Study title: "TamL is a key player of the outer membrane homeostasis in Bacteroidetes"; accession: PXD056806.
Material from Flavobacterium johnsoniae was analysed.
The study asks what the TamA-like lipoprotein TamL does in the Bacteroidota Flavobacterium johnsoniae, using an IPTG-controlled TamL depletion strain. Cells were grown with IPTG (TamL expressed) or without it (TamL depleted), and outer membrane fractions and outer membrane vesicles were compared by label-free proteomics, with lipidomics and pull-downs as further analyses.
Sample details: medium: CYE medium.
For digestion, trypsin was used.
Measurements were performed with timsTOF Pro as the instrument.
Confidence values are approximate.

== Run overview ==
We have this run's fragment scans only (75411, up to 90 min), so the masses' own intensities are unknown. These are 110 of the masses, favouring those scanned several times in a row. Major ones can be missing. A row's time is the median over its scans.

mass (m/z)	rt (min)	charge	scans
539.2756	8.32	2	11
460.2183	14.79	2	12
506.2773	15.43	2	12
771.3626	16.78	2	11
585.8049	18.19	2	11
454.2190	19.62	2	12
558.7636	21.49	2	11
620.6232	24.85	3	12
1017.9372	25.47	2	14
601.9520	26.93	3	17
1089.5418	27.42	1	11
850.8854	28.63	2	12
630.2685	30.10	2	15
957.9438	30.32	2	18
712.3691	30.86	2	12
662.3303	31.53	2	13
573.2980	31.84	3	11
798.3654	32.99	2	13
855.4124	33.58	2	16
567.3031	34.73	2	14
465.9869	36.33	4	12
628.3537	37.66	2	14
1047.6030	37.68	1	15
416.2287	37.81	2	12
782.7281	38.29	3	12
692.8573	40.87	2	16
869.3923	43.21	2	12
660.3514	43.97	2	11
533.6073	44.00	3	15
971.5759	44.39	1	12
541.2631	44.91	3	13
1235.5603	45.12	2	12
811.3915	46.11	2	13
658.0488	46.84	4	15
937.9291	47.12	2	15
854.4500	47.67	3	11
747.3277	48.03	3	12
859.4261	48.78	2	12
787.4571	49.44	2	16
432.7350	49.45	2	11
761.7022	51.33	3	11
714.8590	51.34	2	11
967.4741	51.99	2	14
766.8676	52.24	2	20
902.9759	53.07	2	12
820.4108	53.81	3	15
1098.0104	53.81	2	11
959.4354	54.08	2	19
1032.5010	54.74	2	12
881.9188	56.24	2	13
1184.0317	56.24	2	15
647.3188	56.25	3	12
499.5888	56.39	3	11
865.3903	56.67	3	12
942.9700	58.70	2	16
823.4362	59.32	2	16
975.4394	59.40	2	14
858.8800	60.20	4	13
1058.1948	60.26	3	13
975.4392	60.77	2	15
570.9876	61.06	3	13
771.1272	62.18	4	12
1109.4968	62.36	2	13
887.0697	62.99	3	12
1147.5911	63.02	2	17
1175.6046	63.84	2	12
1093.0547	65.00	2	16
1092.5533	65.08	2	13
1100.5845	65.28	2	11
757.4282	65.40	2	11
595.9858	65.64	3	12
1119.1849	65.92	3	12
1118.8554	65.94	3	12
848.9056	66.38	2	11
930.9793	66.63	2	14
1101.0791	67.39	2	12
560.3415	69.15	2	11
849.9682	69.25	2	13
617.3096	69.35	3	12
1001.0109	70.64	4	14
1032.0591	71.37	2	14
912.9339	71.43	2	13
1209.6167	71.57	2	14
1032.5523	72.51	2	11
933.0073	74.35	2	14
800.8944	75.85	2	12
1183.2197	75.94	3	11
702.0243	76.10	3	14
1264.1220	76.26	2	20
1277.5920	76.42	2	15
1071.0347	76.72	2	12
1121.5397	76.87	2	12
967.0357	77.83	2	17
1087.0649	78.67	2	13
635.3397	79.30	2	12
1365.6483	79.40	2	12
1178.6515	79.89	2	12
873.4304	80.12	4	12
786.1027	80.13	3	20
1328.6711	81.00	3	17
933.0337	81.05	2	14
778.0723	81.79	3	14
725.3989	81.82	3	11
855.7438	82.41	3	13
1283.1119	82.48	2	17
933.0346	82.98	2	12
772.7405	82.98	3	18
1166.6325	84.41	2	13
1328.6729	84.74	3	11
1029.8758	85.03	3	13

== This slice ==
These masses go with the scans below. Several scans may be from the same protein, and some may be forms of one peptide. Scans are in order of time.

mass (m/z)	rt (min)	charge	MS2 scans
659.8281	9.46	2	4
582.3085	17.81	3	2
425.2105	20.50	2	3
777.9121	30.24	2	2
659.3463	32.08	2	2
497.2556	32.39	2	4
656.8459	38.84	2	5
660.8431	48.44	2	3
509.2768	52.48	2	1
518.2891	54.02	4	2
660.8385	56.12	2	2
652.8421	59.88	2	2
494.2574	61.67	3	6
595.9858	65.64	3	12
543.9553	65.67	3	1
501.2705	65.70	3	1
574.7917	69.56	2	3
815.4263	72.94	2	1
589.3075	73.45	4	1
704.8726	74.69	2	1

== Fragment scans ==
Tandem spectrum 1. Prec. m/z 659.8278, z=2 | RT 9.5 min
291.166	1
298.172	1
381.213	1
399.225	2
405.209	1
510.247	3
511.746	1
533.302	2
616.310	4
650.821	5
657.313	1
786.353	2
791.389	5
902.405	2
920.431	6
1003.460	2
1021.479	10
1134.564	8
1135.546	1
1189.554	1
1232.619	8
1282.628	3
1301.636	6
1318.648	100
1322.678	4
Candidate: SPLTEEEKNSGK - 0.99
Matched peaks:
291.166	1	y3
298.172	1	b3
381.213	1	b4-H2O
399.225	2	b4
405.209	1	y4
510.247	3	n/a
511.746	1	n/a
533.302	2	y5
616.310	4	y11++
650.821	5	prec-H2O++
657.313	1	b6
786.353	2	b7
791.389	5	y7
902.405	2	n/a
920.431	6	y8
1003.460	2	y9-H2O
1021.479	10	y9
1134.564	8	y10
1135.546	1	n/a
1189.554	1	n/a
1232.619	8	n/a
1282.628	3	n/a
1301.636	6	n/a
1318.648	100	prec
1322.678	4	n/a

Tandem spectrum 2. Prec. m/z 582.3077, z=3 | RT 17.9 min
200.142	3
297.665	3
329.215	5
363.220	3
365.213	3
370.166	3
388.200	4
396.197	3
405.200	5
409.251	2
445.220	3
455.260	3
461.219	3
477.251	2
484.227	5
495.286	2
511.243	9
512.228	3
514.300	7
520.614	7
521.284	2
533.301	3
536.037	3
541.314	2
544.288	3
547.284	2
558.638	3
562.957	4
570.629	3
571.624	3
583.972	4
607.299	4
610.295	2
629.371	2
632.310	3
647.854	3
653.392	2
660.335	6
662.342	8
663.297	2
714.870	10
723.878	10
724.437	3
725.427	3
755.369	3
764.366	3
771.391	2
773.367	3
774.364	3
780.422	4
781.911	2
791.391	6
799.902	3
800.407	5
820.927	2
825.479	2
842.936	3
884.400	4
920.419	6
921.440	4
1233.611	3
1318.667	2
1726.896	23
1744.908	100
Against scan 1, the neutral mass is about 426.26 Da heavier. The peaks in common include scan 1's y5, y7 and y8. Moved by the same mass: that scan's b3 to 724.44 (b7 here), b4 to 825.48 (b8 here).
Candidate: ANLKSPLTEEEKNSGK - 0.99
Matched peaks:
200.142	3	n/a
297.665	3	b6-NH3++
329.215	5	LKS internal
363.220	3	n/a
365.213	3	n/a
370.166	3	n/a
388.200	4	n/a
396.197	3	y7++
405.200	5	n/a
409.251	2	b4-H2O
445.220	3	n/a
455.260	3	n/a
461.219	3	n/a
477.251	2	n/a
484.227	5	n/a
495.286	2	n/a
511.243	9	y9++
512.228	3	n/a
514.300	7	b5
520.614	7	y14+++
521.284	2	n/a
533.301	3	y5
536.037	3	n/a
541.314	2	n/a
544.288	3	n/a
547.284	2	n/a
558.638	3	n/a
562.957	4	n/a
570.629	3	n/a
571.624	3	n/a
583.972	4	n/a
607.299	4	y11-H2O++
610.295	2	n/a
629.371	2	n/a
632.310	3	n/a
647.854	3	n/a
653.392	2	n/a
660.335	6	n/a
662.342	8	y6
663.297	2	n/a
714.870	10	y13-H2O++
723.878	10	y13++
724.437	3	b7
725.427	3	n/a
755.369	3	n/a
764.366	3	n/a
771.391	2	b14++
773.367	3	y7-H2O
774.364	3	y7-NH3
780.422	4	y14++
781.911	2	n/a
791.391	6	y7
799.902	3	b15++
800.407	5	b15++ isotope
820.927	2	n/a
825.479	2	b8
842.936	3	n/a
884.400	4	n/a
920.419	6	y8
921.440	4	n/a
1233.611	3	n/a
1318.667	2	y12
1726.896	23	n/a
1744.908	100	prec

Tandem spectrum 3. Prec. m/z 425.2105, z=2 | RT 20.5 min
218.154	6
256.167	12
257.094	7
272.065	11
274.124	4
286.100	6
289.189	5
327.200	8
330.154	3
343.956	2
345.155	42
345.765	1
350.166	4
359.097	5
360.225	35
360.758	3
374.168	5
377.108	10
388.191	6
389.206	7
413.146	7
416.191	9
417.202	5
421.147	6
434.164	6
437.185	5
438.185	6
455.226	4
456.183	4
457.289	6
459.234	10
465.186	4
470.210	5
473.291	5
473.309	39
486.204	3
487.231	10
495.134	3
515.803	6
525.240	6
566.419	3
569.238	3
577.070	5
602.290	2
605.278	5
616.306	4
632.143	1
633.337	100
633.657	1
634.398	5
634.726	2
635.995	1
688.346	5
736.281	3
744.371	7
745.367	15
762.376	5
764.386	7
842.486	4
Candidate: SEC(cam)LAAAK - 0.99
Matched peaks:
218.154	6	y2
256.167	12	LAA internal
257.094	7	n/a
272.065	11	n/a
274.124	4	C(cam)L internal
286.100	6	n/a
289.189	5	y3
327.200	8	n/a
330.154	3	n/a
343.956	2	n/a
345.155	42	n/a
345.765	1	n/a
350.166	4	n/a
359.097	5	b3-H2O
360.225	35	y4
360.758	3	n/a
374.168	5	n/a
377.108	10	b3
388.191	6	n/a
389.206	7	n/a
413.146	7	n/a
416.191	9	n/a
417.202	5	n/a
421.147	6	n/a
434.164	6	n/a
437.185	5	n/a
438.185	6	n/a
455.226	4	n/a
456.183	4	n/a
457.289	6	n/a
459.234	10	n/a
465.186	4	n/a
470.210	5	n/a
473.291	5	n/a
473.309	39	y5
486.204	3	n/a
487.231	10	n/a
495.134	3	n/a
515.803	6	n/a
525.240	6	n/a
566.419	3	n/a
569.238	3	n/a
577.070	5	n/a
602.290	2	n/a
605.278	5	n/a
616.306	4	y6-NH3
632.143	1	n/a
633.337	100	y6
633.657	1	n/a
634.398	5	n/a
634.726	2	n/a
635.995	1	n/a
688.346	5	n/a
736.281	3	n/a
744.371	7	y7-H2O
745.367	15	y7-NH3
762.376	5	y7
764.386	7	n/a
842.486	4	n/a

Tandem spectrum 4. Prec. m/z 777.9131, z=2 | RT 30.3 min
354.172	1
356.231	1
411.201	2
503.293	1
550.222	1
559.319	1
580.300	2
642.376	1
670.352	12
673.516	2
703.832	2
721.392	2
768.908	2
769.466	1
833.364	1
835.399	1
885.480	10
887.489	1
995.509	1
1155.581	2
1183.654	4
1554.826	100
Candidate: GGKEGQLPVEGTINR - 0.90
Matched peaks:
354.172	1	b4-H2O
356.231	1	n/a
411.201	2	b5-H2O
503.293	1	y4
550.222	1	n/a
559.319	1	n/a
580.300	2	n/a
642.376	1	n/a
670.352	12	b7
673.516	2	n/a
703.832	2	n/a
721.392	2	n/a
768.908	2	prec-H2O++
769.466	1	n/a
833.364	1	n/a
835.399	1	n/a
885.480	10	y8
887.489	1	n/a
995.509	1	b10
1155.581	2	n/a
1183.654	4	y11
1554.826	100	prec

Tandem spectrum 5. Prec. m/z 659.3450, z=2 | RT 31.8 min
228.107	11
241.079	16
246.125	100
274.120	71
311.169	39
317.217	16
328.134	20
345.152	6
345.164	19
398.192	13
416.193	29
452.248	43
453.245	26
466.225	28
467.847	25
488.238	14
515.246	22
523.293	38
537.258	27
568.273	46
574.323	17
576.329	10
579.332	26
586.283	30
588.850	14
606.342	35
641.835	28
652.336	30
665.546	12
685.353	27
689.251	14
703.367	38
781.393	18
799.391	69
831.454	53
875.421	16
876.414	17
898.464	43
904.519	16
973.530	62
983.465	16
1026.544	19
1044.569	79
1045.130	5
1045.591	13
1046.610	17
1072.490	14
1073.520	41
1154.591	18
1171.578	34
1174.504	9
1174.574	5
Candidate: C(cam)LAAAKEEGAAVK - 0.99
Matched peaks:
228.107	11	n/a
241.079	16	n/a
246.125	100	a2
274.120	71	b2
311.169	39	n/a
317.217	16	y3
328.134	20	n/a
345.152	6	n/a
345.164	19	b3
398.192	13	b4-H2O
416.193	29	b4
452.248	43	n/a
453.245	26	n/a
466.225	28	n/a
467.847	25	n/a
488.238	14	n/a
515.246	22	n/a
523.293	38	n/a
537.258	27	n/a
568.273	46	n/a
574.323	17	y6
576.329	10	n/a
579.332	26	y12++
586.283	30	b12++
588.850	14	n/a
606.342	35	n/a
641.835	28	n/a
652.336	30	n/a
665.546	12	n/a
685.353	27	y7-H2O
689.251	14	n/a
703.367	38	y7
781.393	18	n/a
799.391	69	n/a
831.454	53	y8
875.421	16	n/a
876.414	17	n/a
898.464	43	n/a
904.519	16	n/a
973.530	62	y10
983.465	16	b10-H2O
1026.544	19	y11-H2O
1044.569	79	y11
1045.130	5	n/a
1045.591	13	n/a
1046.610	17	n/a
1072.490	14	b11
1073.520	41	n/a
1154.591	18	n/a
1171.578	34	b12
1174.504	9	n/a
1174.574	5	n/a

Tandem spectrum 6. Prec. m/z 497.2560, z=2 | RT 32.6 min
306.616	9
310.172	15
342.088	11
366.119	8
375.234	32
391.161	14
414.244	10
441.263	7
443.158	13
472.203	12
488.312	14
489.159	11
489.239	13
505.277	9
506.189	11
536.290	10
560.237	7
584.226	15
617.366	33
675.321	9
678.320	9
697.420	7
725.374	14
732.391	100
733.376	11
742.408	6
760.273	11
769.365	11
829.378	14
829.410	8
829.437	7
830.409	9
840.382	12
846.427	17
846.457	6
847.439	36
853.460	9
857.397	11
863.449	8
Candidate: FNDQ(deam)LVTR - 0.99
Matched peaks:
306.616	9	n/a
310.172	15	n/a
342.088	11	n/a
366.119	8	n/a
375.234	32	y3
391.161	14	n/a
414.244	10	n/a
441.263	7	n/a
443.158	13	n/a
472.203	12	NDQ(deam)L internal
488.312	14	y4
489.159	11	b4-NH3
489.239	13	n/a
505.277	9	n/a
506.189	11	b4
536.290	10	n/a
560.237	7	n/a
584.226	15	n/a
617.366	33	y5
675.321	9	n/a
678.320	9	n/a
697.420	7	n/a
725.374	14	n/a
732.391	100	y6
733.376	11	n/a
742.408	6	n/a
760.273	11	n/a
769.365	11	n/a
829.378	14	n/a
829.410	8	y7-NH3
829.437	7	n/a
830.409	9	n/a
840.382	12	n/a
846.427	17	y7
846.457	6	n/a
847.439	36	n/a
853.460	9	n/a
857.397	11	n/a
863.449	8	n/a

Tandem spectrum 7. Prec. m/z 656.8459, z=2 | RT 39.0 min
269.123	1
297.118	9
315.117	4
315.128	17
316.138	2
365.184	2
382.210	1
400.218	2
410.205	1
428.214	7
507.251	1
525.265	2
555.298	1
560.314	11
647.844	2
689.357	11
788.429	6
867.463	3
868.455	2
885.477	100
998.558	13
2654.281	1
Candidate: EGQLPVEGTINR - 0.90
Matched peaks:
269.123	1	n/a
297.118	9	b3-H2O
315.117	4	n/a
315.128	17	b3
316.138	2	n/a
365.184	2	n/a
382.210	1	n/a
400.218	2	a4
410.205	1	b4-H2O
428.214	7	b4
507.251	1	b5-H2O
525.265	2	b5
555.298	1	y10-NH3++
560.314	11	y5
647.844	2	prec-H2O++
689.357	11	y6
788.429	6	y7
867.463	3	y8-H2O
868.455	2	y8-NH3
885.477	100	y8
998.558	13	y9
2654.281	1	n/a

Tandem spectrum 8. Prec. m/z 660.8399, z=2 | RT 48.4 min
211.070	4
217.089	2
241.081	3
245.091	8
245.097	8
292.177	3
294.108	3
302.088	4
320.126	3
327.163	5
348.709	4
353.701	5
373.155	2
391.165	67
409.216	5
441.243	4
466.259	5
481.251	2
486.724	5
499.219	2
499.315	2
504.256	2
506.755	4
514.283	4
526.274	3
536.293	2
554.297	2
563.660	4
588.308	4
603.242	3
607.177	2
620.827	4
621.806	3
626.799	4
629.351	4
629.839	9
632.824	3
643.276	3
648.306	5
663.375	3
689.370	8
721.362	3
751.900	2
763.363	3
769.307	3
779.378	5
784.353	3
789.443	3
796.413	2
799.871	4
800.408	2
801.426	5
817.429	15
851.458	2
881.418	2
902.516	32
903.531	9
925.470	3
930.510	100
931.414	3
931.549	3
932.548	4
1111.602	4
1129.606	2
Candidate: RVGGATFQIPM(ox)Q - 0.70
Matched peaks:
211.070	4	n/a
217.089	2	n/a
241.081	3	n/a
245.091	8	n/a
245.097	8	n/a
292.177	3	n/a
294.108	3	y2
302.088	4	n/a
320.126	3	n/a
327.163	5	y3-CH4SO
348.709	4	n/a
353.701	5	n/a
373.155	2	y3-H2O
391.165	67	y3
409.216	5	b8++
441.243	4	n/a
466.259	5	n/a
481.251	2	n/a
486.724	5	n/a
499.219	2	n/a
499.315	2	n/a
504.256	2	y4
506.755	4	n/a
514.283	4	b10++
526.274	3	n/a
536.293	2	n/a
554.297	2	n/a
563.660	4	n/a
588.308	4	n/a
603.242	3	n/a
607.177	2	n/a
620.827	4	n/a
621.806	3	n/a
626.799	4	n/a
629.351	4	n/a
629.839	9	n/a
632.824	3	n/a
643.276	3	n/a
648.306	5	n/a
663.375	3	n/a
689.370	8	b7
721.362	3	n/a
751.900	2	n/a
763.363	3	n/a
769.307	3	n/a
779.378	5	y6
784.353	3	n/a
789.443	3	n/a
796.413	2	n/a
799.871	4	n/a
800.408	2	b8-NH3
801.426	5	n/a
817.429	15	b8
851.458	2	n/a
881.418	2	n/a
902.516	32	a9
903.531	9	n/a
925.470	3	n/a
930.510	100	b9
931.414	3	n/a
931.549	3	n/a
932.548	4	n/a
1111.602	4	n/a
1129.606	2	n/a

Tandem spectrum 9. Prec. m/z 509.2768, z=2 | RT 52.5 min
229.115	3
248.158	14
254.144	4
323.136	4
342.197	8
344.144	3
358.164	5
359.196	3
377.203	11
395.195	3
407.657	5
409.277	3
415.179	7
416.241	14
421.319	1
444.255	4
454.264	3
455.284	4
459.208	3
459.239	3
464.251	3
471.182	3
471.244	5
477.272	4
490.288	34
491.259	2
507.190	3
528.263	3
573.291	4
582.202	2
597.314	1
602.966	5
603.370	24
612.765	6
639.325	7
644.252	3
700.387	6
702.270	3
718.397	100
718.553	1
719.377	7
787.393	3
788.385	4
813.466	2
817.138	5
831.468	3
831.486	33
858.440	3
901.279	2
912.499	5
Candidate: DAIDIIETK - 0.99
Matched peaks:
229.115	3	n/a
248.158	14	y2
254.144	4	n/a
323.136	4	n/a
342.197	8	n/a
344.144	3	n/a
358.164	5	n/a
359.196	3	y3-H2O
377.203	11	y3
395.195	3	n/a
407.657	5	n/a
409.277	3	n/a
415.179	7	b4
416.241	14	y7++
421.319	1	n/a
444.255	4	n/a
454.264	3	n/a
455.284	4	IDII internal
459.208	3	n/a
459.239	3	n/a
464.251	3	n/a
471.182	3	n/a
471.244	5	DIIE internal
477.272	4	n/a
490.288	34	y4
491.259	2	n/a
507.190	3	n/a
528.263	3	b5
573.291	4	n/a
582.202	2	n/a
597.314	1	n/a
602.966	5	n/a
603.370	24	y5
612.765	6	n/a
639.325	7	n/a
644.252	3	n/a
700.387	6	y6-H2O
702.270	3	n/a
718.397	100	y6
718.553	1	n/a
719.377	7	n/a
787.393	3	n/a
788.385	4	n/a
813.466	2	y7-H2O
817.138	5	n/a
831.468	3	n/a
831.486	33	y7
858.440	3	n/a
901.279	2	n/a
912.499	5	n/a

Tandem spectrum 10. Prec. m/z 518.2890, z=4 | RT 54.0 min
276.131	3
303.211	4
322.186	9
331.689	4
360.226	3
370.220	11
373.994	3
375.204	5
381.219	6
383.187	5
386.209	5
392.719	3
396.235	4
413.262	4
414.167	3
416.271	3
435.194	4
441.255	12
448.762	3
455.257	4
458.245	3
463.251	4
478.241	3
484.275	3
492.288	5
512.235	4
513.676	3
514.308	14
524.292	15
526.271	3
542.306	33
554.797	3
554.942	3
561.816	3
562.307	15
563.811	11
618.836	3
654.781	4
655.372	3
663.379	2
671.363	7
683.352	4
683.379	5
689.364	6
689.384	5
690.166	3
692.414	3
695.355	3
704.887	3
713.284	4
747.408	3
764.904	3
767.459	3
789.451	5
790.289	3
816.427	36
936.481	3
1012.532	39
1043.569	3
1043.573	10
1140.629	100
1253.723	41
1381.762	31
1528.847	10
Candidate: RVGGATFQIPMQIRPDRK - 0.90
Matched peaks:
276.131	3	FQ internal
303.211	4	y2
322.186	9	n/a
331.689	4	n/a
360.226	3	n/a
370.220	11	b4
373.994	3	n/a
375.204	5	n/a
381.219	6	n/a
383.187	5	n/a
386.209	5	n/a
392.719	3	n/a
396.235	4	n/a
413.262	4	a5
414.167	3	n/a
416.271	3	n/a
435.194	4	n/a
441.255	12	b5
448.762	3	n/a
455.257	4	n/a
458.245	3	n/a
463.251	4	n/a
478.241	3	n/a
484.275	3	n/a
492.288	5	n/a
512.235	4	n/a
513.676	3	n/a
514.308	14	a6
524.292	15	b6-H2O
526.271	3	n/a
542.306	33	b6
554.797	3	n/a
554.942	3	n/a
561.816	3	y9-H2O++
562.307	15	y9-NH3++
563.811	11	n/a
618.836	3	y10-NH3++
654.781	4	n/a
655.372	3	n/a
663.379	2	n/a
671.363	7	b7-H2O
683.352	4	n/a
683.379	5	n/a
689.364	6	b7
689.384	5	n/a
690.166	3	n/a
692.414	3	n/a
695.355	3	n/a
704.887	3	n/a
713.284	4	n/a
747.408	3	n/a
764.904	3	n/a
767.459	3	y6-NH3
789.451	5	n/a
790.289	3	n/a
816.427	36	n/a
936.481	3	n/a
1012.532	39	n/a
1043.569	3	n/a
1043.573	10	y8
1140.629	100	y9
1253.723	41	y10
1381.762	31	y11
1528.847	10	y12

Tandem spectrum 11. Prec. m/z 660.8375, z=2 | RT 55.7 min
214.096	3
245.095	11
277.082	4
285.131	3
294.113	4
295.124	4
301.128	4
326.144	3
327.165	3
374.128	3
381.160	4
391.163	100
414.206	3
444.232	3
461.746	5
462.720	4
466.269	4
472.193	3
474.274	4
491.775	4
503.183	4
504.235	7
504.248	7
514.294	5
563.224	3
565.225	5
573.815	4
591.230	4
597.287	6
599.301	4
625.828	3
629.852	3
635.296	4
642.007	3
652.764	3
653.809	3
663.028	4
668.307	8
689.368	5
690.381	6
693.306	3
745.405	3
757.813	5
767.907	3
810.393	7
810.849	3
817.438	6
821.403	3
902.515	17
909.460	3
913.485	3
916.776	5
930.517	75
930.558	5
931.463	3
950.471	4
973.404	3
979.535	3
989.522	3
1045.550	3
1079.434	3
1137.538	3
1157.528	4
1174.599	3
Relative to scan 10, this peptide measures about 749.47 Da lighter. Shared peaks include that scan's b7. Shifted by that mass: that scan's y8 to 294.11 (y2 here), y9 to 391.16 (y3 here), y10 to 504.25 (y4 here).
Candidate: RVGGATFQIPM(ox)Q - 0.55
Matched peaks:
214.096	3	n/a
245.095	11	PM(ox) internal
277.082	4	y2-NH3
285.131	3	n/a
294.113	4	y2
295.124	4	n/a
301.128	4	n/a
326.144	3	n/a
327.165	3	y3-CH4SO
374.128	3	n/a
381.160	4	n/a
391.163	100	y3
414.206	3	n/a
444.232	3	n/a
461.746	5	n/a
462.720	4	n/a
466.269	4	n/a
472.193	3	n/a
474.274	4	n/a
491.775	4	n/a
503.183	4	n/a
504.235	7	n/a
504.248	7	y4
514.294	5	b10++
563.224	3	n/a
565.225	5	n/a
573.815	4	n/a
591.230	4	n/a
597.287	6	n/a
599.301	4	n/a
625.828	3	n/a
629.852	3	n/a
635.296	4	n/a
642.007	3	n/a
652.764	3	n/a
653.809	3	n/a
663.028	4	n/a
668.307	8	n/a
689.368	5	b7
690.381	6	n/a
693.306	3	n/a
745.405	3	n/a
757.813	5	n/a
767.907	3	n/a
810.393	7	n/a
810.849	3	n/a
817.438	6	b8
821.403	3	n/a
902.515	17	a9
909.460	3	n/a
913.485	3	b9-NH3
916.776	5	n/a
930.517	75	b9
930.558	5	n/a
931.463	3	n/a
950.471	4	n/a
973.404	3	n/a
979.535	3	n/a
989.522	3	n/a
1045.550	3	n/a
1079.434	3	n/a
1137.538	3	n/a
1157.528	4	n/a
1174.599	3	b11

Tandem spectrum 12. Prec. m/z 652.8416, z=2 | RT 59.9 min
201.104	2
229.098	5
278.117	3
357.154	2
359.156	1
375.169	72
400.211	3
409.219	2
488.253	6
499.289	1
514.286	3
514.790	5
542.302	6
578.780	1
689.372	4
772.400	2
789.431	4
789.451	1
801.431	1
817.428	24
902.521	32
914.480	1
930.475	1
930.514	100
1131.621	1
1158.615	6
Against scan 10, this peptide measures about 765.46 Da lighter. The peaks in common include scan 10's b6 and b7. Moved by the same mass: that scan's y8 to 278.12 (y2 here), y9 to 375.17 (y3 here), y10 to 488.25 (y4 here).
Candidate: RVGGATFQIPMQ - 0.99
Matched peaks:
201.104	2	PM-CO internal
229.098	5	PM internal
278.117	3	y2
357.154	2	n/a
359.156	1	n/a
375.169	72	y3
400.211	3	b8-H2O++
409.219	2	b8++
488.253	6	y4
499.289	1	n/a
514.286	3	b10++
514.790	5	n/a
542.302	6	b6
578.780	1	n/a
689.372	4	b7
772.400	2	n/a
789.431	4	a8
789.451	1	n/a
801.431	1	n/a
817.428	24	b8
902.521	32	a9
914.480	1	n/a
930.475	1	n/a
930.514	100	b9
1131.621	1	n/a
1158.615	6	b11

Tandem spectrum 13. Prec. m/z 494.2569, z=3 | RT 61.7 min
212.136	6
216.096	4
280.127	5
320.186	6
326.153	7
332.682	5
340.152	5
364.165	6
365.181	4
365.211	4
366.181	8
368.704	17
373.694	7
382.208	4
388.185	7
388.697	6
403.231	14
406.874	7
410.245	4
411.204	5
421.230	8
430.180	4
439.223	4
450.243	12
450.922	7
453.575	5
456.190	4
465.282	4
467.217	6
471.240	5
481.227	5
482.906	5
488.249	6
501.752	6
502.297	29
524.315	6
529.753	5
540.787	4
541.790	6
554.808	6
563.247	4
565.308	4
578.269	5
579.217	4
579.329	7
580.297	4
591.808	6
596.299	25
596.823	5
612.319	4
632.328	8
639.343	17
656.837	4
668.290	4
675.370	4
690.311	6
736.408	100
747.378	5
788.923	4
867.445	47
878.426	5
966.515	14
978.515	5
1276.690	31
Candidate: DALTNVMPHVEVR - 0.99
Matched peaks:
212.136	6	n/a
216.096	4	TN internal
280.127	5	n/a
320.186	6	y5++
326.153	7	n/a
332.682	5	n/a
340.152	5	n/a
364.165	6	n/a
365.181	4	n/a
365.211	4	n/a
366.181	8	n/a
368.704	17	y6++
373.694	7	n/a
382.208	4	n/a
388.185	7	n/a
388.697	6	n/a
403.231	14	y3
406.874	7	n/a
410.245	4	n/a
411.204	5	n/a
421.230	8	n/a
430.180	4	n/a
439.223	4	n/a
450.243	12	n/a
450.922	7	n/a
453.575	5	n/a
456.190	4	n/a
465.282	4	n/a
467.217	6	n/a
471.240	5	n/a
481.227	5	b9-H2O++
482.906	5	n/a
488.249	6	prec-H2O+++
501.752	6	n/a
502.297	29	y4
524.315	6	n/a
529.753	5	n/a
540.787	4	y9++
541.790	6	n/a
554.808	6	n/a
563.247	4	n/a
565.308	4	n/a
578.269	5	n/a
579.217	4	n/a
579.329	7	n/a
580.297	4	n/a
591.808	6	n/a
596.299	25	b6-H2O
596.823	5	n/a
612.319	4	n/a
632.328	8	n/a
639.343	17	y11-NH3++
656.837	4	n/a
668.290	4	n/a
675.370	4	n/a
690.311	6	n/a
736.408	100	y6
747.378	5	n/a
788.923	4	n/a
867.445	47	y7
878.426	5	n/a
966.515	14	y8
978.515	5	n/a
1276.690	31	y11-H2O

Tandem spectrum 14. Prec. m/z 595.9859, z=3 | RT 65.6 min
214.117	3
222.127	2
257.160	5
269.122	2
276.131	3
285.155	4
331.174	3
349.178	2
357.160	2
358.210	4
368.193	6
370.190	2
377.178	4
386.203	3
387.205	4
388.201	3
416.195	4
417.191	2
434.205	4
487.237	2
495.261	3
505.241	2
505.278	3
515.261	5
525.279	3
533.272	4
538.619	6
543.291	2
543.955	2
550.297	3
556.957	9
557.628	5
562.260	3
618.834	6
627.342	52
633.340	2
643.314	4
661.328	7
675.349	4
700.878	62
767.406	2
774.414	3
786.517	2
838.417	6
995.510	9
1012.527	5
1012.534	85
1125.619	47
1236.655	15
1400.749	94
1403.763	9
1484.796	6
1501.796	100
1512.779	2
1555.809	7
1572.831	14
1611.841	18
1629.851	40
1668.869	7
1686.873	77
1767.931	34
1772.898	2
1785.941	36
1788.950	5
Candidate: VGGATFQIPMQIRPDR - 0.99
Matched peaks:
214.117	3	b3
222.127	2	n/a
257.160	5	a4
269.122	2	n/a
276.131	3	FQ internal
285.155	4	b4
331.174	3	n/a
349.178	2	n/a
357.160	2	PMQ internal
358.210	4	a5
368.193	6	b5-H2O
370.190	2	n/a
377.178	4	TFQ internal
386.203	3	b5
387.205	4	n/a
388.201	3	n/a
416.195	4	n/a
417.191	2	n/a
434.205	4	n/a
487.237	2	n/a
495.261	3	n/a
505.241	2	n/a
505.278	3	a6
515.261	5	b6-H2O
525.279	3	n/a
533.272	4	b6
538.619	6	n/a
543.291	2	n/a
543.955	2	y14+++
550.297	3	n/a
556.957	9	n/a
557.628	5	n/a
562.260	3	n/a
618.834	6	y10-NH3++
627.342	52	y10++
633.340	2	n/a
643.314	4	b7-H2O
661.328	7	b7
675.349	4	n/a
700.878	62	y11++
767.406	2	n/a
774.414	3	b8
786.517	2	n/a
838.417	6	n/a
995.510	9	y8-NH3
1012.527	5	n/a
1012.534	85	y8
1125.619	47	y9
1236.655	15	y10-NH3
1400.749	94	y11
1403.763	9	n/a
1484.796	6	n/a
1501.796	100	y12
1512.779	2	n/a
1555.809	7	y13-NH3
1572.831	14	y13
1611.841	18	b15
1629.851	40	y14
1668.869	7	y15-H2O
1686.873	77	y15
1767.931	34	n/a
1772.898	2	n/a
1785.941	36	prec
1788.950	5	n/a

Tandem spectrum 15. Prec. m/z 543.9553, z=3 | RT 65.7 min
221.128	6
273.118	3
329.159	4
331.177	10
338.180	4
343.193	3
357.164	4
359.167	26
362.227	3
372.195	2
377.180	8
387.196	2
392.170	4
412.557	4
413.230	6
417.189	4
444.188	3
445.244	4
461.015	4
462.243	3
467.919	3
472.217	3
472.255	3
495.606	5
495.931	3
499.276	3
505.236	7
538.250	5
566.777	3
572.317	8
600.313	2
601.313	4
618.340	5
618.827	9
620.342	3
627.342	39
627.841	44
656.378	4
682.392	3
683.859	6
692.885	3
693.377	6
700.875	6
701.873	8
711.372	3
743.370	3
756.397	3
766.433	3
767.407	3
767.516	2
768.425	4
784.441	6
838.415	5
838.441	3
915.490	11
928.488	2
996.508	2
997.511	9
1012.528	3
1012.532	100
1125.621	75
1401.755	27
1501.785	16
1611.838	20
Relative to scan 14, the neutral mass is about 156.09 Da lighter. Shared peaks include scan 14's y8, y9, y10++, y11++ and y12. Moved by the same mass: scan 14's b6 to 377.18 (b4 here), b7 to 505.24 (b5 here).
Candidate: GATFQIPMQIRPDR - 0.99
Matched peaks:
221.128	6	n/a
273.118	3	y2-NH3
329.159	4	n/a
331.177	10	n/a
338.180	4	n/a
343.193	3	n/a
357.164	4	n/a
359.167	26	b4-H2O
362.227	3	n/a
372.195	2	n/a
377.180	8	b4
387.196	2	y3
392.170	4	n/a
412.557	4	n/a
413.230	6	n/a
417.189	4	n/a
444.188	3	n/a
445.244	4	n/a
461.015	4	n/a
462.243	3	n/a
467.919	3	n/a
472.217	3	n/a
472.255	3	n/a
495.606	5	n/a
495.931	3	n/a
499.276	3	n/a
505.236	7	b5
538.250	5	n/a
566.777	3	n/a
572.317	8	n/a
600.313	2	b6-H2O
601.313	4	n/a
618.340	5	y10-H2O++
618.827	9	y10-NH3++
620.342	3	n/a
627.342	39	y10++
627.841	44	y10++ isotope
656.378	4	y5
682.392	3	n/a
683.859	6	n/a
692.885	3	n/a
693.377	6	n/a
700.875	6	y11++
701.873	8	n/a
711.372	3	n/a
743.370	3	n/a
756.397	3	n/a
766.433	3	y6-H2O
767.407	3	y6-NH3
767.516	2	n/a
768.425	4	n/a
784.441	6	y6
838.415	5	n/a
838.441	3	n/a
915.490	11	y7
928.488	2	n/a
996.508	2	n/a
997.511	9	n/a
1012.528	3	n/a
1012.532	100	y8
1125.621	75	y9
1401.755	27	n/a
1501.785	16	y12
1611.838	20	n/a

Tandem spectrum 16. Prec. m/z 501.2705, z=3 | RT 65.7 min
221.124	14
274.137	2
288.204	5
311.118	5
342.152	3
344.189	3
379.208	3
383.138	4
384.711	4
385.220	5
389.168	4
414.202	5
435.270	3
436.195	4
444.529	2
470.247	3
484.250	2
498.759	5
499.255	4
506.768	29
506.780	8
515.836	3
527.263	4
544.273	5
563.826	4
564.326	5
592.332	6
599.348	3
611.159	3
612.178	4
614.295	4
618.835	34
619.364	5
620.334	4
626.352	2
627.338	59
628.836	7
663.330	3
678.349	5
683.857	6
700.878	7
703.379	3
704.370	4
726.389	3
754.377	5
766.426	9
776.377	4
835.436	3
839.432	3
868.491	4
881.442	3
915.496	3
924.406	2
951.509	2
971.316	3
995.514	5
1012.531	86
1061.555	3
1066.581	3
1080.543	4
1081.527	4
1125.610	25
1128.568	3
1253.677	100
Compared with scan 15, this peptide measures about 128.05 Da lighter. Recurring here: scan 15's y7, y8, y9, y10++ and y11++.
Candidate: TFQIPMQIRPDR - 0.80
Matched peaks:
221.124	14	a2
274.137	2	n/a
288.204	5	n/a
311.118	5	n/a
342.152	3	n/a
344.189	3	n/a
379.208	3	n/a
383.138	4	n/a
384.711	4	n/a
385.220	5	n/a
389.168	4	n/a
414.202	5	n/a
435.270	3	n/a
436.195	4	n/a
444.529	2	n/a
470.247	3	n/a
484.250	2	n/a
498.759	5	n/a
499.255	4	n/a
506.768	29	y8++
506.780	8	n/a
515.836	3	n/a
527.263	4	n/a
544.273	5	n/a
563.826	4	n/a
564.326	5	n/a
592.332	6	n/a
599.348	3	n/a
611.159	3	n/a
612.178	4	n/a
614.295	4	n/a
618.835	34	y10-NH3++
619.364	5	n/a
620.334	4	n/a
626.352	2	n/a
627.338	59	y10++
628.836	7	n/a
663.330	3	n/a
678.349	5	n/a
683.857	6	n/a
700.878	7	y11++
703.379	3	n/a
704.370	4	n/a
726.389	3	n/a
754.377	5	n/a
766.426	9	y6-H2O
776.377	4	n/a
835.436	3	n/a
839.432	3	n/a
868.491	4	n/a
881.442	3	n/a
915.496	3	y7
924.406	2	n/a
951.509	2	n/a
971.316	3	n/a
995.514	5	y8-NH3
1012.531	86	y8
1061.555	3	n/a
1066.581	3	n/a
1080.543	4	n/a
1081.527	4	n/a
1125.610	25	y9
1128.568	3	n/a
1253.677	100	y10

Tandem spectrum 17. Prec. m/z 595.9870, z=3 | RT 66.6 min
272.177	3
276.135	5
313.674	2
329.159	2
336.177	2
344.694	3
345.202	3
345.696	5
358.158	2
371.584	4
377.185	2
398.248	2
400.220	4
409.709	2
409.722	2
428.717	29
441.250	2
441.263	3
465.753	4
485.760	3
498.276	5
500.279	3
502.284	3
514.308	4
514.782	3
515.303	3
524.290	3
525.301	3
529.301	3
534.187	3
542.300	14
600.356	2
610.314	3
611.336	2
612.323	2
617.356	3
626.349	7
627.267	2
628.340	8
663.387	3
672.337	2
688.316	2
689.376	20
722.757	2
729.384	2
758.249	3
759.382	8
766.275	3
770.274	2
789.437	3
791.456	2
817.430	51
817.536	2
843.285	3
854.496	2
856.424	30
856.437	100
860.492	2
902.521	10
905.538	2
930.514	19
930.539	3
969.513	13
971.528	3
Relative to scan 10, the neutral mass is about 284.19 Da lighter. The peaks in common include scan 10's b5, b6 and b7. Moved by the same mass: that scan's y8 to 759.38 (y6 here), y9 to 856.44 (y7 here), y10 to 969.51 (y8 here).
Candidate: RVGGATFQIPMQIRPD - 0.99
Matched peaks:
272.177	3	n/a
276.135	5	FQ internal
313.674	2	n/a
329.159	2	n/a
336.177	2	n/a
344.694	3	n/a
345.202	3	n/a
345.696	5	n/a
358.158	2	n/a
371.584	4	n/a
377.185	2	n/a
398.248	2	QIR internal
400.220	4	b8-H2O++
409.709	2	n/a
409.722	2	n/a
428.717	29	y7++
441.250	2	n/a
441.263	3	b5
465.753	4	b9++
485.760	3	n/a
498.276	5	n/a
500.279	3	y4
502.284	3	n/a
514.308	4	a6
514.782	3	n/a
515.303	3	n/a
524.290	3	b6-H2O
525.301	3	n/a
529.301	3	n/a
534.187	3	n/a
542.300	14	b6
600.356	2	n/a
610.314	3	n/a
611.336	2	n/a
612.323	2	n/a
617.356	3	n/a
626.349	7	n/a
627.267	2	n/a
628.340	8	y5
663.387	3	n/a
672.337	2	b7-NH3
688.316	2	n/a
689.376	20	b7
722.757	2	n/a
729.384	2	n/a
758.249	3	n/a
759.382	8	y6
766.275	3	n/a
770.274	2	n/a
789.437	3	a8
791.456	2	n/a
817.430	51	b8
817.536	2	n/a
843.285	3	n/a
854.496	2	n/a
856.424	30	n/a
856.437	100	y7
860.492	2	n/a
902.521	10	a9
905.538	2	n/a
930.514	19	b9
930.539	3	n/a
969.513	13	y8
971.528	3	n/a

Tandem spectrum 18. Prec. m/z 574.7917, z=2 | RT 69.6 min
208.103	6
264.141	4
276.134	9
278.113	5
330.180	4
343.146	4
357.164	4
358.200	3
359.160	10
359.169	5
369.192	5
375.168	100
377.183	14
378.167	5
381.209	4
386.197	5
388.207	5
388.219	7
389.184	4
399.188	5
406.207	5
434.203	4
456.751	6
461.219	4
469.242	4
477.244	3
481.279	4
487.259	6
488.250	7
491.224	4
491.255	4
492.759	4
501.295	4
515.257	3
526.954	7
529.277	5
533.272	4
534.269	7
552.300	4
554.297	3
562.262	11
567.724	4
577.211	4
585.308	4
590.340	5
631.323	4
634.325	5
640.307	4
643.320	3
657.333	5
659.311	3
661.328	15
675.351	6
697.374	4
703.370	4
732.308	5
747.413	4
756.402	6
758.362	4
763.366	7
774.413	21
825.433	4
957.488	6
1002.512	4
Against scan 12, the neutral mass is about 156.10 Da lighter. Recurring here: scan 12's y2, y3 and y4. Moved by the same mass: that scan's b6 to 386.20 (b5 here), b7 to 533.27 (b6 here), b8 to 661.33 (b7 here), b9 to 774.41 (b8 here), b11 to 1002.51 (b10 here).
Candidate: VGGATFQIPMQ - 0.99
Matched peaks:
208.103	6	n/a
264.141	4	n/a
276.134	9	FQ internal
278.113	5	y2
330.180	4	n/a
343.146	4	n/a
357.164	4	n/a
358.200	3	n/a
359.160	10	n/a
359.169	5	TFQ-H2O internal
369.192	5	n/a
375.168	100	y3
377.183	14	TFQ internal
378.167	5	n/a
381.209	4	n/a
386.197	5	b5
388.207	5	n/a
388.219	7	n/a
389.184	4	n/a
399.188	5	n/a
406.207	5	n/a
434.203	4	n/a
456.751	6	n/a
461.219	4	n/a
469.242	4	n/a
477.244	3	n/a
481.279	4	n/a
487.259	6	n/a
488.250	7	y4
491.224	4	n/a
491.255	4	n/a
492.759	4	n/a
501.295	4	n/a
515.257	3	b6-H2O
526.954	7	n/a
529.277	5	n/a
533.272	4	b6
534.269	7	n/a
552.300	4	n/a
554.297	3	n/a
562.262	11	n/a
567.724	4	n/a
577.211	4	n/a
585.308	4	n/a
590.340	5	n/a
631.323	4	n/a
634.325	5	n/a
640.307	4	n/a
643.320	3	b7-H2O
657.333	5	n/a
659.311	3	n/a
661.328	15	b7
675.351	6	n/a
697.374	4	n/a
703.370	4	n/a
732.308	5	n/a
747.413	4	n/a
756.402	6	b8-H2O
758.362	4	n/a
763.366	7	y6
774.413	21	b8
825.433	4	n/a
957.488	6	n/a
1002.512	4	b10

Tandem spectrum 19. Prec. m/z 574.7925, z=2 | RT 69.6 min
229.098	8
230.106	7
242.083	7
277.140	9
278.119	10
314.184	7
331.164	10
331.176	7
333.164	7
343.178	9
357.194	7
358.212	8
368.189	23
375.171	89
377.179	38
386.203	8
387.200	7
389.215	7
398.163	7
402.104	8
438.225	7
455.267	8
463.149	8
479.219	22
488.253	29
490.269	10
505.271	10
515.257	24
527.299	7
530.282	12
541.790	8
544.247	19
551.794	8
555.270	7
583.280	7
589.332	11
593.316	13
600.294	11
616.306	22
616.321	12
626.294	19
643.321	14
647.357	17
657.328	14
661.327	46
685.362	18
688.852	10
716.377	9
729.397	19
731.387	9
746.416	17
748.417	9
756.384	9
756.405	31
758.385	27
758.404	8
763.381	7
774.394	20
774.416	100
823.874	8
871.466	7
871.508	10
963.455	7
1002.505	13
Same precursor as scan 18 and at about the same time. Shared peaks include that scan's b5, b7, b8, b10, y2, y3, y4 and y6.
Candidate: VGGATFQIPMQ - 0.99
Matched peaks:
229.098	8	n/a
230.106	7	n/a
242.083	7	n/a
277.140	9	n/a
278.119	10	y2
314.184	7	n/a
331.164	10	n/a
331.176	7	n/a
333.164	7	n/a
343.178	9	n/a
357.194	7	n/a
358.212	8	n/a
368.189	23	b5-H2O
375.171	89	y3
377.179	38	TFQ internal
386.203	8	b5
387.200	7	n/a
389.215	7	FQI internal
398.163	7	n/a
402.104	8	n/a
438.225	7	n/a
455.267	8	n/a
463.149	8	n/a
479.219	22	n/a
488.253	29	y4
490.269	10	TFQI internal
505.271	10	n/a
515.257	24	b6-H2O
527.299	7	n/a
530.282	12	n/a
541.790	8	n/a
544.247	19	n/a
551.794	8	n/a
555.270	7	n/a
583.280	7	n/a
589.332	11	n/a
593.316	13	n/a
600.294	11	n/a
616.306	22	y5
616.321	12	n/a
626.294	19	n/a
643.321	14	b7-H2O
647.357	17	n/a
657.328	14	n/a
661.327	46	b7
685.362	18	n/a
688.852	10	n/a
716.377	9	n/a
729.397	19	n/a
731.387	9	n/a
746.416	17	a8
748.417	9	n/a
756.384	9	n/a
756.405	31	b8-H2O
758.385	27	n/a
758.404	8	n/a
763.381	7	y6
774.394	20	n/a
774.416	100	b8
823.874	8	n/a
871.466	7	b9
871.508	10	n/a
963.455	7	n/a
1002.505	13	b10

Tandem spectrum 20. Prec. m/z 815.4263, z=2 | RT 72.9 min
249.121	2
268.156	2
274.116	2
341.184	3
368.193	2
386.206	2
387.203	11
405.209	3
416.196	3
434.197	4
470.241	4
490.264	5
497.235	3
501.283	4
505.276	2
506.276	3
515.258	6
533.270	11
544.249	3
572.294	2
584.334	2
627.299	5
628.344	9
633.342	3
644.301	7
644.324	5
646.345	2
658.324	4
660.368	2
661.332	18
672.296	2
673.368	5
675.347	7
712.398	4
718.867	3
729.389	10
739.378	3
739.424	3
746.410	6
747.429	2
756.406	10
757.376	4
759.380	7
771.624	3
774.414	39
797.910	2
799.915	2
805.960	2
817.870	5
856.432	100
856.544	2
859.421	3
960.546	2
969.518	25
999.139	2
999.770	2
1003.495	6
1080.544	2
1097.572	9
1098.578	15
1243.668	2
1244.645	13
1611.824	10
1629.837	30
Relative to scan 14, this peptide measures about 156.10 Da lighter. Shared peaks include scan 14's b5, b6, b7 and b8. Moved by the same mass: that scan's y8 to 856.43 (y7 here), y9 to 969.52 (y8 here), y11 to 1244.65 (y10 here).
Candidate: VGGATFQIPMQIRPD - 0.99
Matched peaks:
249.121	2	n/a
268.156	2	n/a
274.116	2	n/a
341.184	3	n/a
368.193	2	b5-H2O
386.206	2	b5
387.203	11	y3
405.209	3	n/a
416.196	3	n/a
434.197	4	n/a
470.241	4	QIPM internal
490.264	5	TFQI internal
497.235	3	n/a
501.283	4	n/a
505.276	2	a6
506.276	3	n/a
515.258	6	b6-H2O
533.270	11	b6
544.249	3	n/a
572.294	2	n/a
584.334	2	n/a
627.299	5	n/a
628.344	9	y5
633.342	3	n/a
644.301	7	b7-NH3
644.324	5	n/a
646.345	2	n/a
658.324	4	n/a
660.368	2	n/a
661.332	18	b7
672.296	2	n/a
673.368	5	n/a
675.347	7	n/a
712.398	4	n/a
718.867	3	n/a
729.389	10	n/a
739.378	3	n/a
739.424	3	n/a
746.410	6	n/a
747.429	2	n/a
756.406	10	b8-H2O
757.376	4	b8-NH3
759.380	7	y6
771.624	3	n/a
774.414	39	b8
797.910	2	n/a
799.915	2	n/a
805.960	2	n/a
817.870	5	n/a
856.432	100	y7
856.544	2	n/a
859.421	3	n/a
960.546	2	n/a
969.518	25	y8
999.139	2	n/a
999.770	2	n/a
1003.495	6	n/a
1080.544	2	y9-NH3
1097.572	9	y9
1098.578	15	n/a
1243.668	2	b12
1244.645	13	y10
1611.824	10	n/a
1629.837	30	prec

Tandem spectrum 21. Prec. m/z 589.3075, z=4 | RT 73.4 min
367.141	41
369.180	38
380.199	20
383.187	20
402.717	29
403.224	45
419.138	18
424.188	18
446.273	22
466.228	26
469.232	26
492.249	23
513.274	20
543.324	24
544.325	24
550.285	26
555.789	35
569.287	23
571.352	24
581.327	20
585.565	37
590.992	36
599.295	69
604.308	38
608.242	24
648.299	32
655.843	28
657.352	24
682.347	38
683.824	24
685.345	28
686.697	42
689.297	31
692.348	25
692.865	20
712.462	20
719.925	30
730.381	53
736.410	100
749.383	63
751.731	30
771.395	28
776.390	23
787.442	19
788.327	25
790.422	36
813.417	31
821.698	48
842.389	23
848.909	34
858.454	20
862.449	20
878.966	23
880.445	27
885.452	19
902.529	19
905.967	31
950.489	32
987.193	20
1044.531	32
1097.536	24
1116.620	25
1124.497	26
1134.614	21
Candidate: TSLEIWKDALTNVM(ox)PHVEVR - 0.90
Matched peaks:
367.141	41	n/a
369.180	38	n/a
380.199	20	n/a
383.187	20	n/a
402.717	29	n/a
403.224	45	y3
419.138	18	n/a
424.188	18	n/a
446.273	22	n/a
466.228	26	n/a
469.232	26	n/a
492.249	23	n/a
513.274	20	n/a
543.324	24	n/a
544.325	24	n/a
550.285	26	n/a
555.789	35	n/a
569.287	23	n/a
571.352	24	n/a
581.327	20	n/a
585.565	37	n/a
590.992	36	n/a
599.295	69	y10++
604.308	38	y15+++
608.242	24	n/a
648.299	32	n/a
655.843	28	y11++
657.352	24	n/a
682.347	38	n/a
683.824	24	n/a
685.345	28	n/a
686.697	42	n/a
689.297	31	n/a
692.348	25	n/a
692.865	20	n/a
712.462	20	n/a
719.925	30	n/a
730.381	53	b6
736.410	100	y6
749.383	63	n/a
751.731	30	y19+++
771.395	28	n/a
776.390	23	n/a
787.442	19	n/a
788.327	25	n/a
790.422	36	n/a
813.417	31	n/a
821.698	48	n/a
842.389	23	n/a
848.909	34	n/a
858.454	20	b15++
862.449	20	n/a
878.966	23	n/a
880.445	27	n/a
885.452	19	n/a
902.529	19	n/a
905.967	31	y15++
950.489	32	n/a
987.193	20	n/a
1044.531	32	b9
1097.536	24	n/a
1116.620	25	n/a
1124.497	26	n/a
1134.614	21	n/a

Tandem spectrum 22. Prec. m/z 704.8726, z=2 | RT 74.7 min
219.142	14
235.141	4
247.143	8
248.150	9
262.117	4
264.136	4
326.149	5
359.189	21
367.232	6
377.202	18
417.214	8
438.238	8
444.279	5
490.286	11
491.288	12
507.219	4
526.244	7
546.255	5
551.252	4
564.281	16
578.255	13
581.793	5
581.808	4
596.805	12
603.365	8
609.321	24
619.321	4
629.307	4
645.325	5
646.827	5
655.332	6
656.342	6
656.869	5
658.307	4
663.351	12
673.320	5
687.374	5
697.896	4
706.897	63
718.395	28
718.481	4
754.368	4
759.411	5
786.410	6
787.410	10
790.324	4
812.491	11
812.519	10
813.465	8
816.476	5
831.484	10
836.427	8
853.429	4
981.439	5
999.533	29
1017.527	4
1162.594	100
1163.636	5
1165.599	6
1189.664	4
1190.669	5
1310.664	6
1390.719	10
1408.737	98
Compared with scan 9, the neutral mass is about 391.19 Da heavier. Recurring here: scan 9's y3, y4, y5, y6 and y7.
Candidate: VFYD(-h2o)AIDIIETK - 0.90
Matched peaks:
219.142	14	n/a
235.141	4	n/a
247.143	8	b2
248.150	9	n/a
262.117	4	n/a
264.136	4	n/a
326.149	5	n/a
359.189	21	y3-H2O
367.232	6	n/a
377.202	18	y3
417.214	8	n/a
438.238	8	n/a
444.279	5	n/a
490.286	11	y4
491.288	12	n/a
507.219	4	b4
526.244	7	n/a
546.255	5	n/a
551.252	4	n/a
564.281	16	n/a
578.255	13	b5
581.793	5	n/a
581.808	4	y10++
596.805	12	n/a
603.365	8	y5
609.321	24	n/a
619.321	4	n/a
629.307	4	n/a
645.325	5	n/a
646.827	5	y11-NH3++
655.332	6	y11++
656.342	6	n/a
656.869	5	n/a
658.307	4	n/a
663.351	12	n/a
673.320	5	n/a
687.374	5	n/a
697.896	4	n/a
706.897	63	n/a
718.395	28	y6
718.481	4	n/a
754.368	4	n/a
759.411	5	n/a
786.410	6	n/a
787.410	10	n/a
790.324	4	n/a
812.491	11	n/a
812.519	10	n/a
813.465	8	y7-H2O
816.476	5	n/a
831.484	10	y7
836.427	8	n/a
853.429	4	n/a
981.439	5	n/a
999.533	29	y9
1017.527	4	n/a
1162.594	100	y10
1163.636	5	n/a
1165.599	6	n/a
1189.664	4	n/a
1190.669	5	n/a
1310.664	6	n/a
1390.719	10	n/a
1408.737	98	prec

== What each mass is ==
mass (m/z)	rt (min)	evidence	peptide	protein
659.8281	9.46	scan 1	SPLTEEEKNSGK	Quinol:cytochrome c oxidoreductase monoheme cytochrome subunit (A0A1M6RCA4)
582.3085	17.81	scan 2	ANLKSPLTEEEKNSGK	Quinol:cytochrome c oxidoreductase monoheme cytochrome subunit (A0A1M6RCA4)
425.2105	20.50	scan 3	SEC(cam)LAAAK	rpsG
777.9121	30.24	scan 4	GGKEGQLPVEGTINR	Quinol:cytochrome c oxidoreductase monoheme cytochrome subunit (A0A1M6RCA4)
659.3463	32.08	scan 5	C(cam)LAAAKEEGAAVK	rpsG
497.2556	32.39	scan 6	FNDQ(deam)LVTR	rpsG
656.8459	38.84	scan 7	EGQLPVEGTINR	Quinol:cytochrome c oxidoreductase monoheme cytochrome subunit (A0A1M6RCA4)
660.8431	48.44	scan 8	RVGGATFQIPM(ox)Q (uncertain)	rpsG, if the peptide is right
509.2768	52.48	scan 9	DAIDIIETK	rpsG
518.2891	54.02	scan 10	RVGGATFQIPMQIRPDRK	rpsG
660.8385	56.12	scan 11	RVGGATFQIPM(ox)Q (uncertain)	rpsG, if the peptide is right
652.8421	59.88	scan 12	RVGGATFQIPMQ	rpsG
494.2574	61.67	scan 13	DALTNVMPHVEVR	rpsG
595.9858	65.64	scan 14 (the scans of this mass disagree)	VGGATFQIPMQIRPDR	rpsG
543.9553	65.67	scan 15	GATFQIPMQIRPDR	rpsG
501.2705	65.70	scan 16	TFQIPMQIRPDR (uncertain)	rpsG, if the peptide is right
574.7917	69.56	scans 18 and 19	VGGATFQIPMQ	rpsG
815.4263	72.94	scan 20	VGGATFQIPMQIRPD	rpsG
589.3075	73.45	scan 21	TSLEIWKDALTNVM(ox)PHVEVR	rpsG
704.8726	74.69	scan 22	VFYD(-h2o)AIDIIETK	rpsG

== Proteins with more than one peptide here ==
- Scans 1, 2, 4 and 7: 4 peptides of Quinol:cytochrome c oxidoreductase monoheme cytochrome subunit (SAMN05444388_101277, A0A1M6RCA4). These scans cover residues 51-65 and 84-99 of its 181 residues.
- Scans 3, 5, 6, 9, 10, 12, 13, 14, 15, 17, 18, 19, 20, 21 and 22: 14 peptides of Small ribosomal subunit protein uS7 (rpsG, A5FMY4). These scans cover residues 17-24, 41-52, 59-78, 81-98 and 124-138 of its 158 residues. Scans 8, 11 and 16 may belong here too.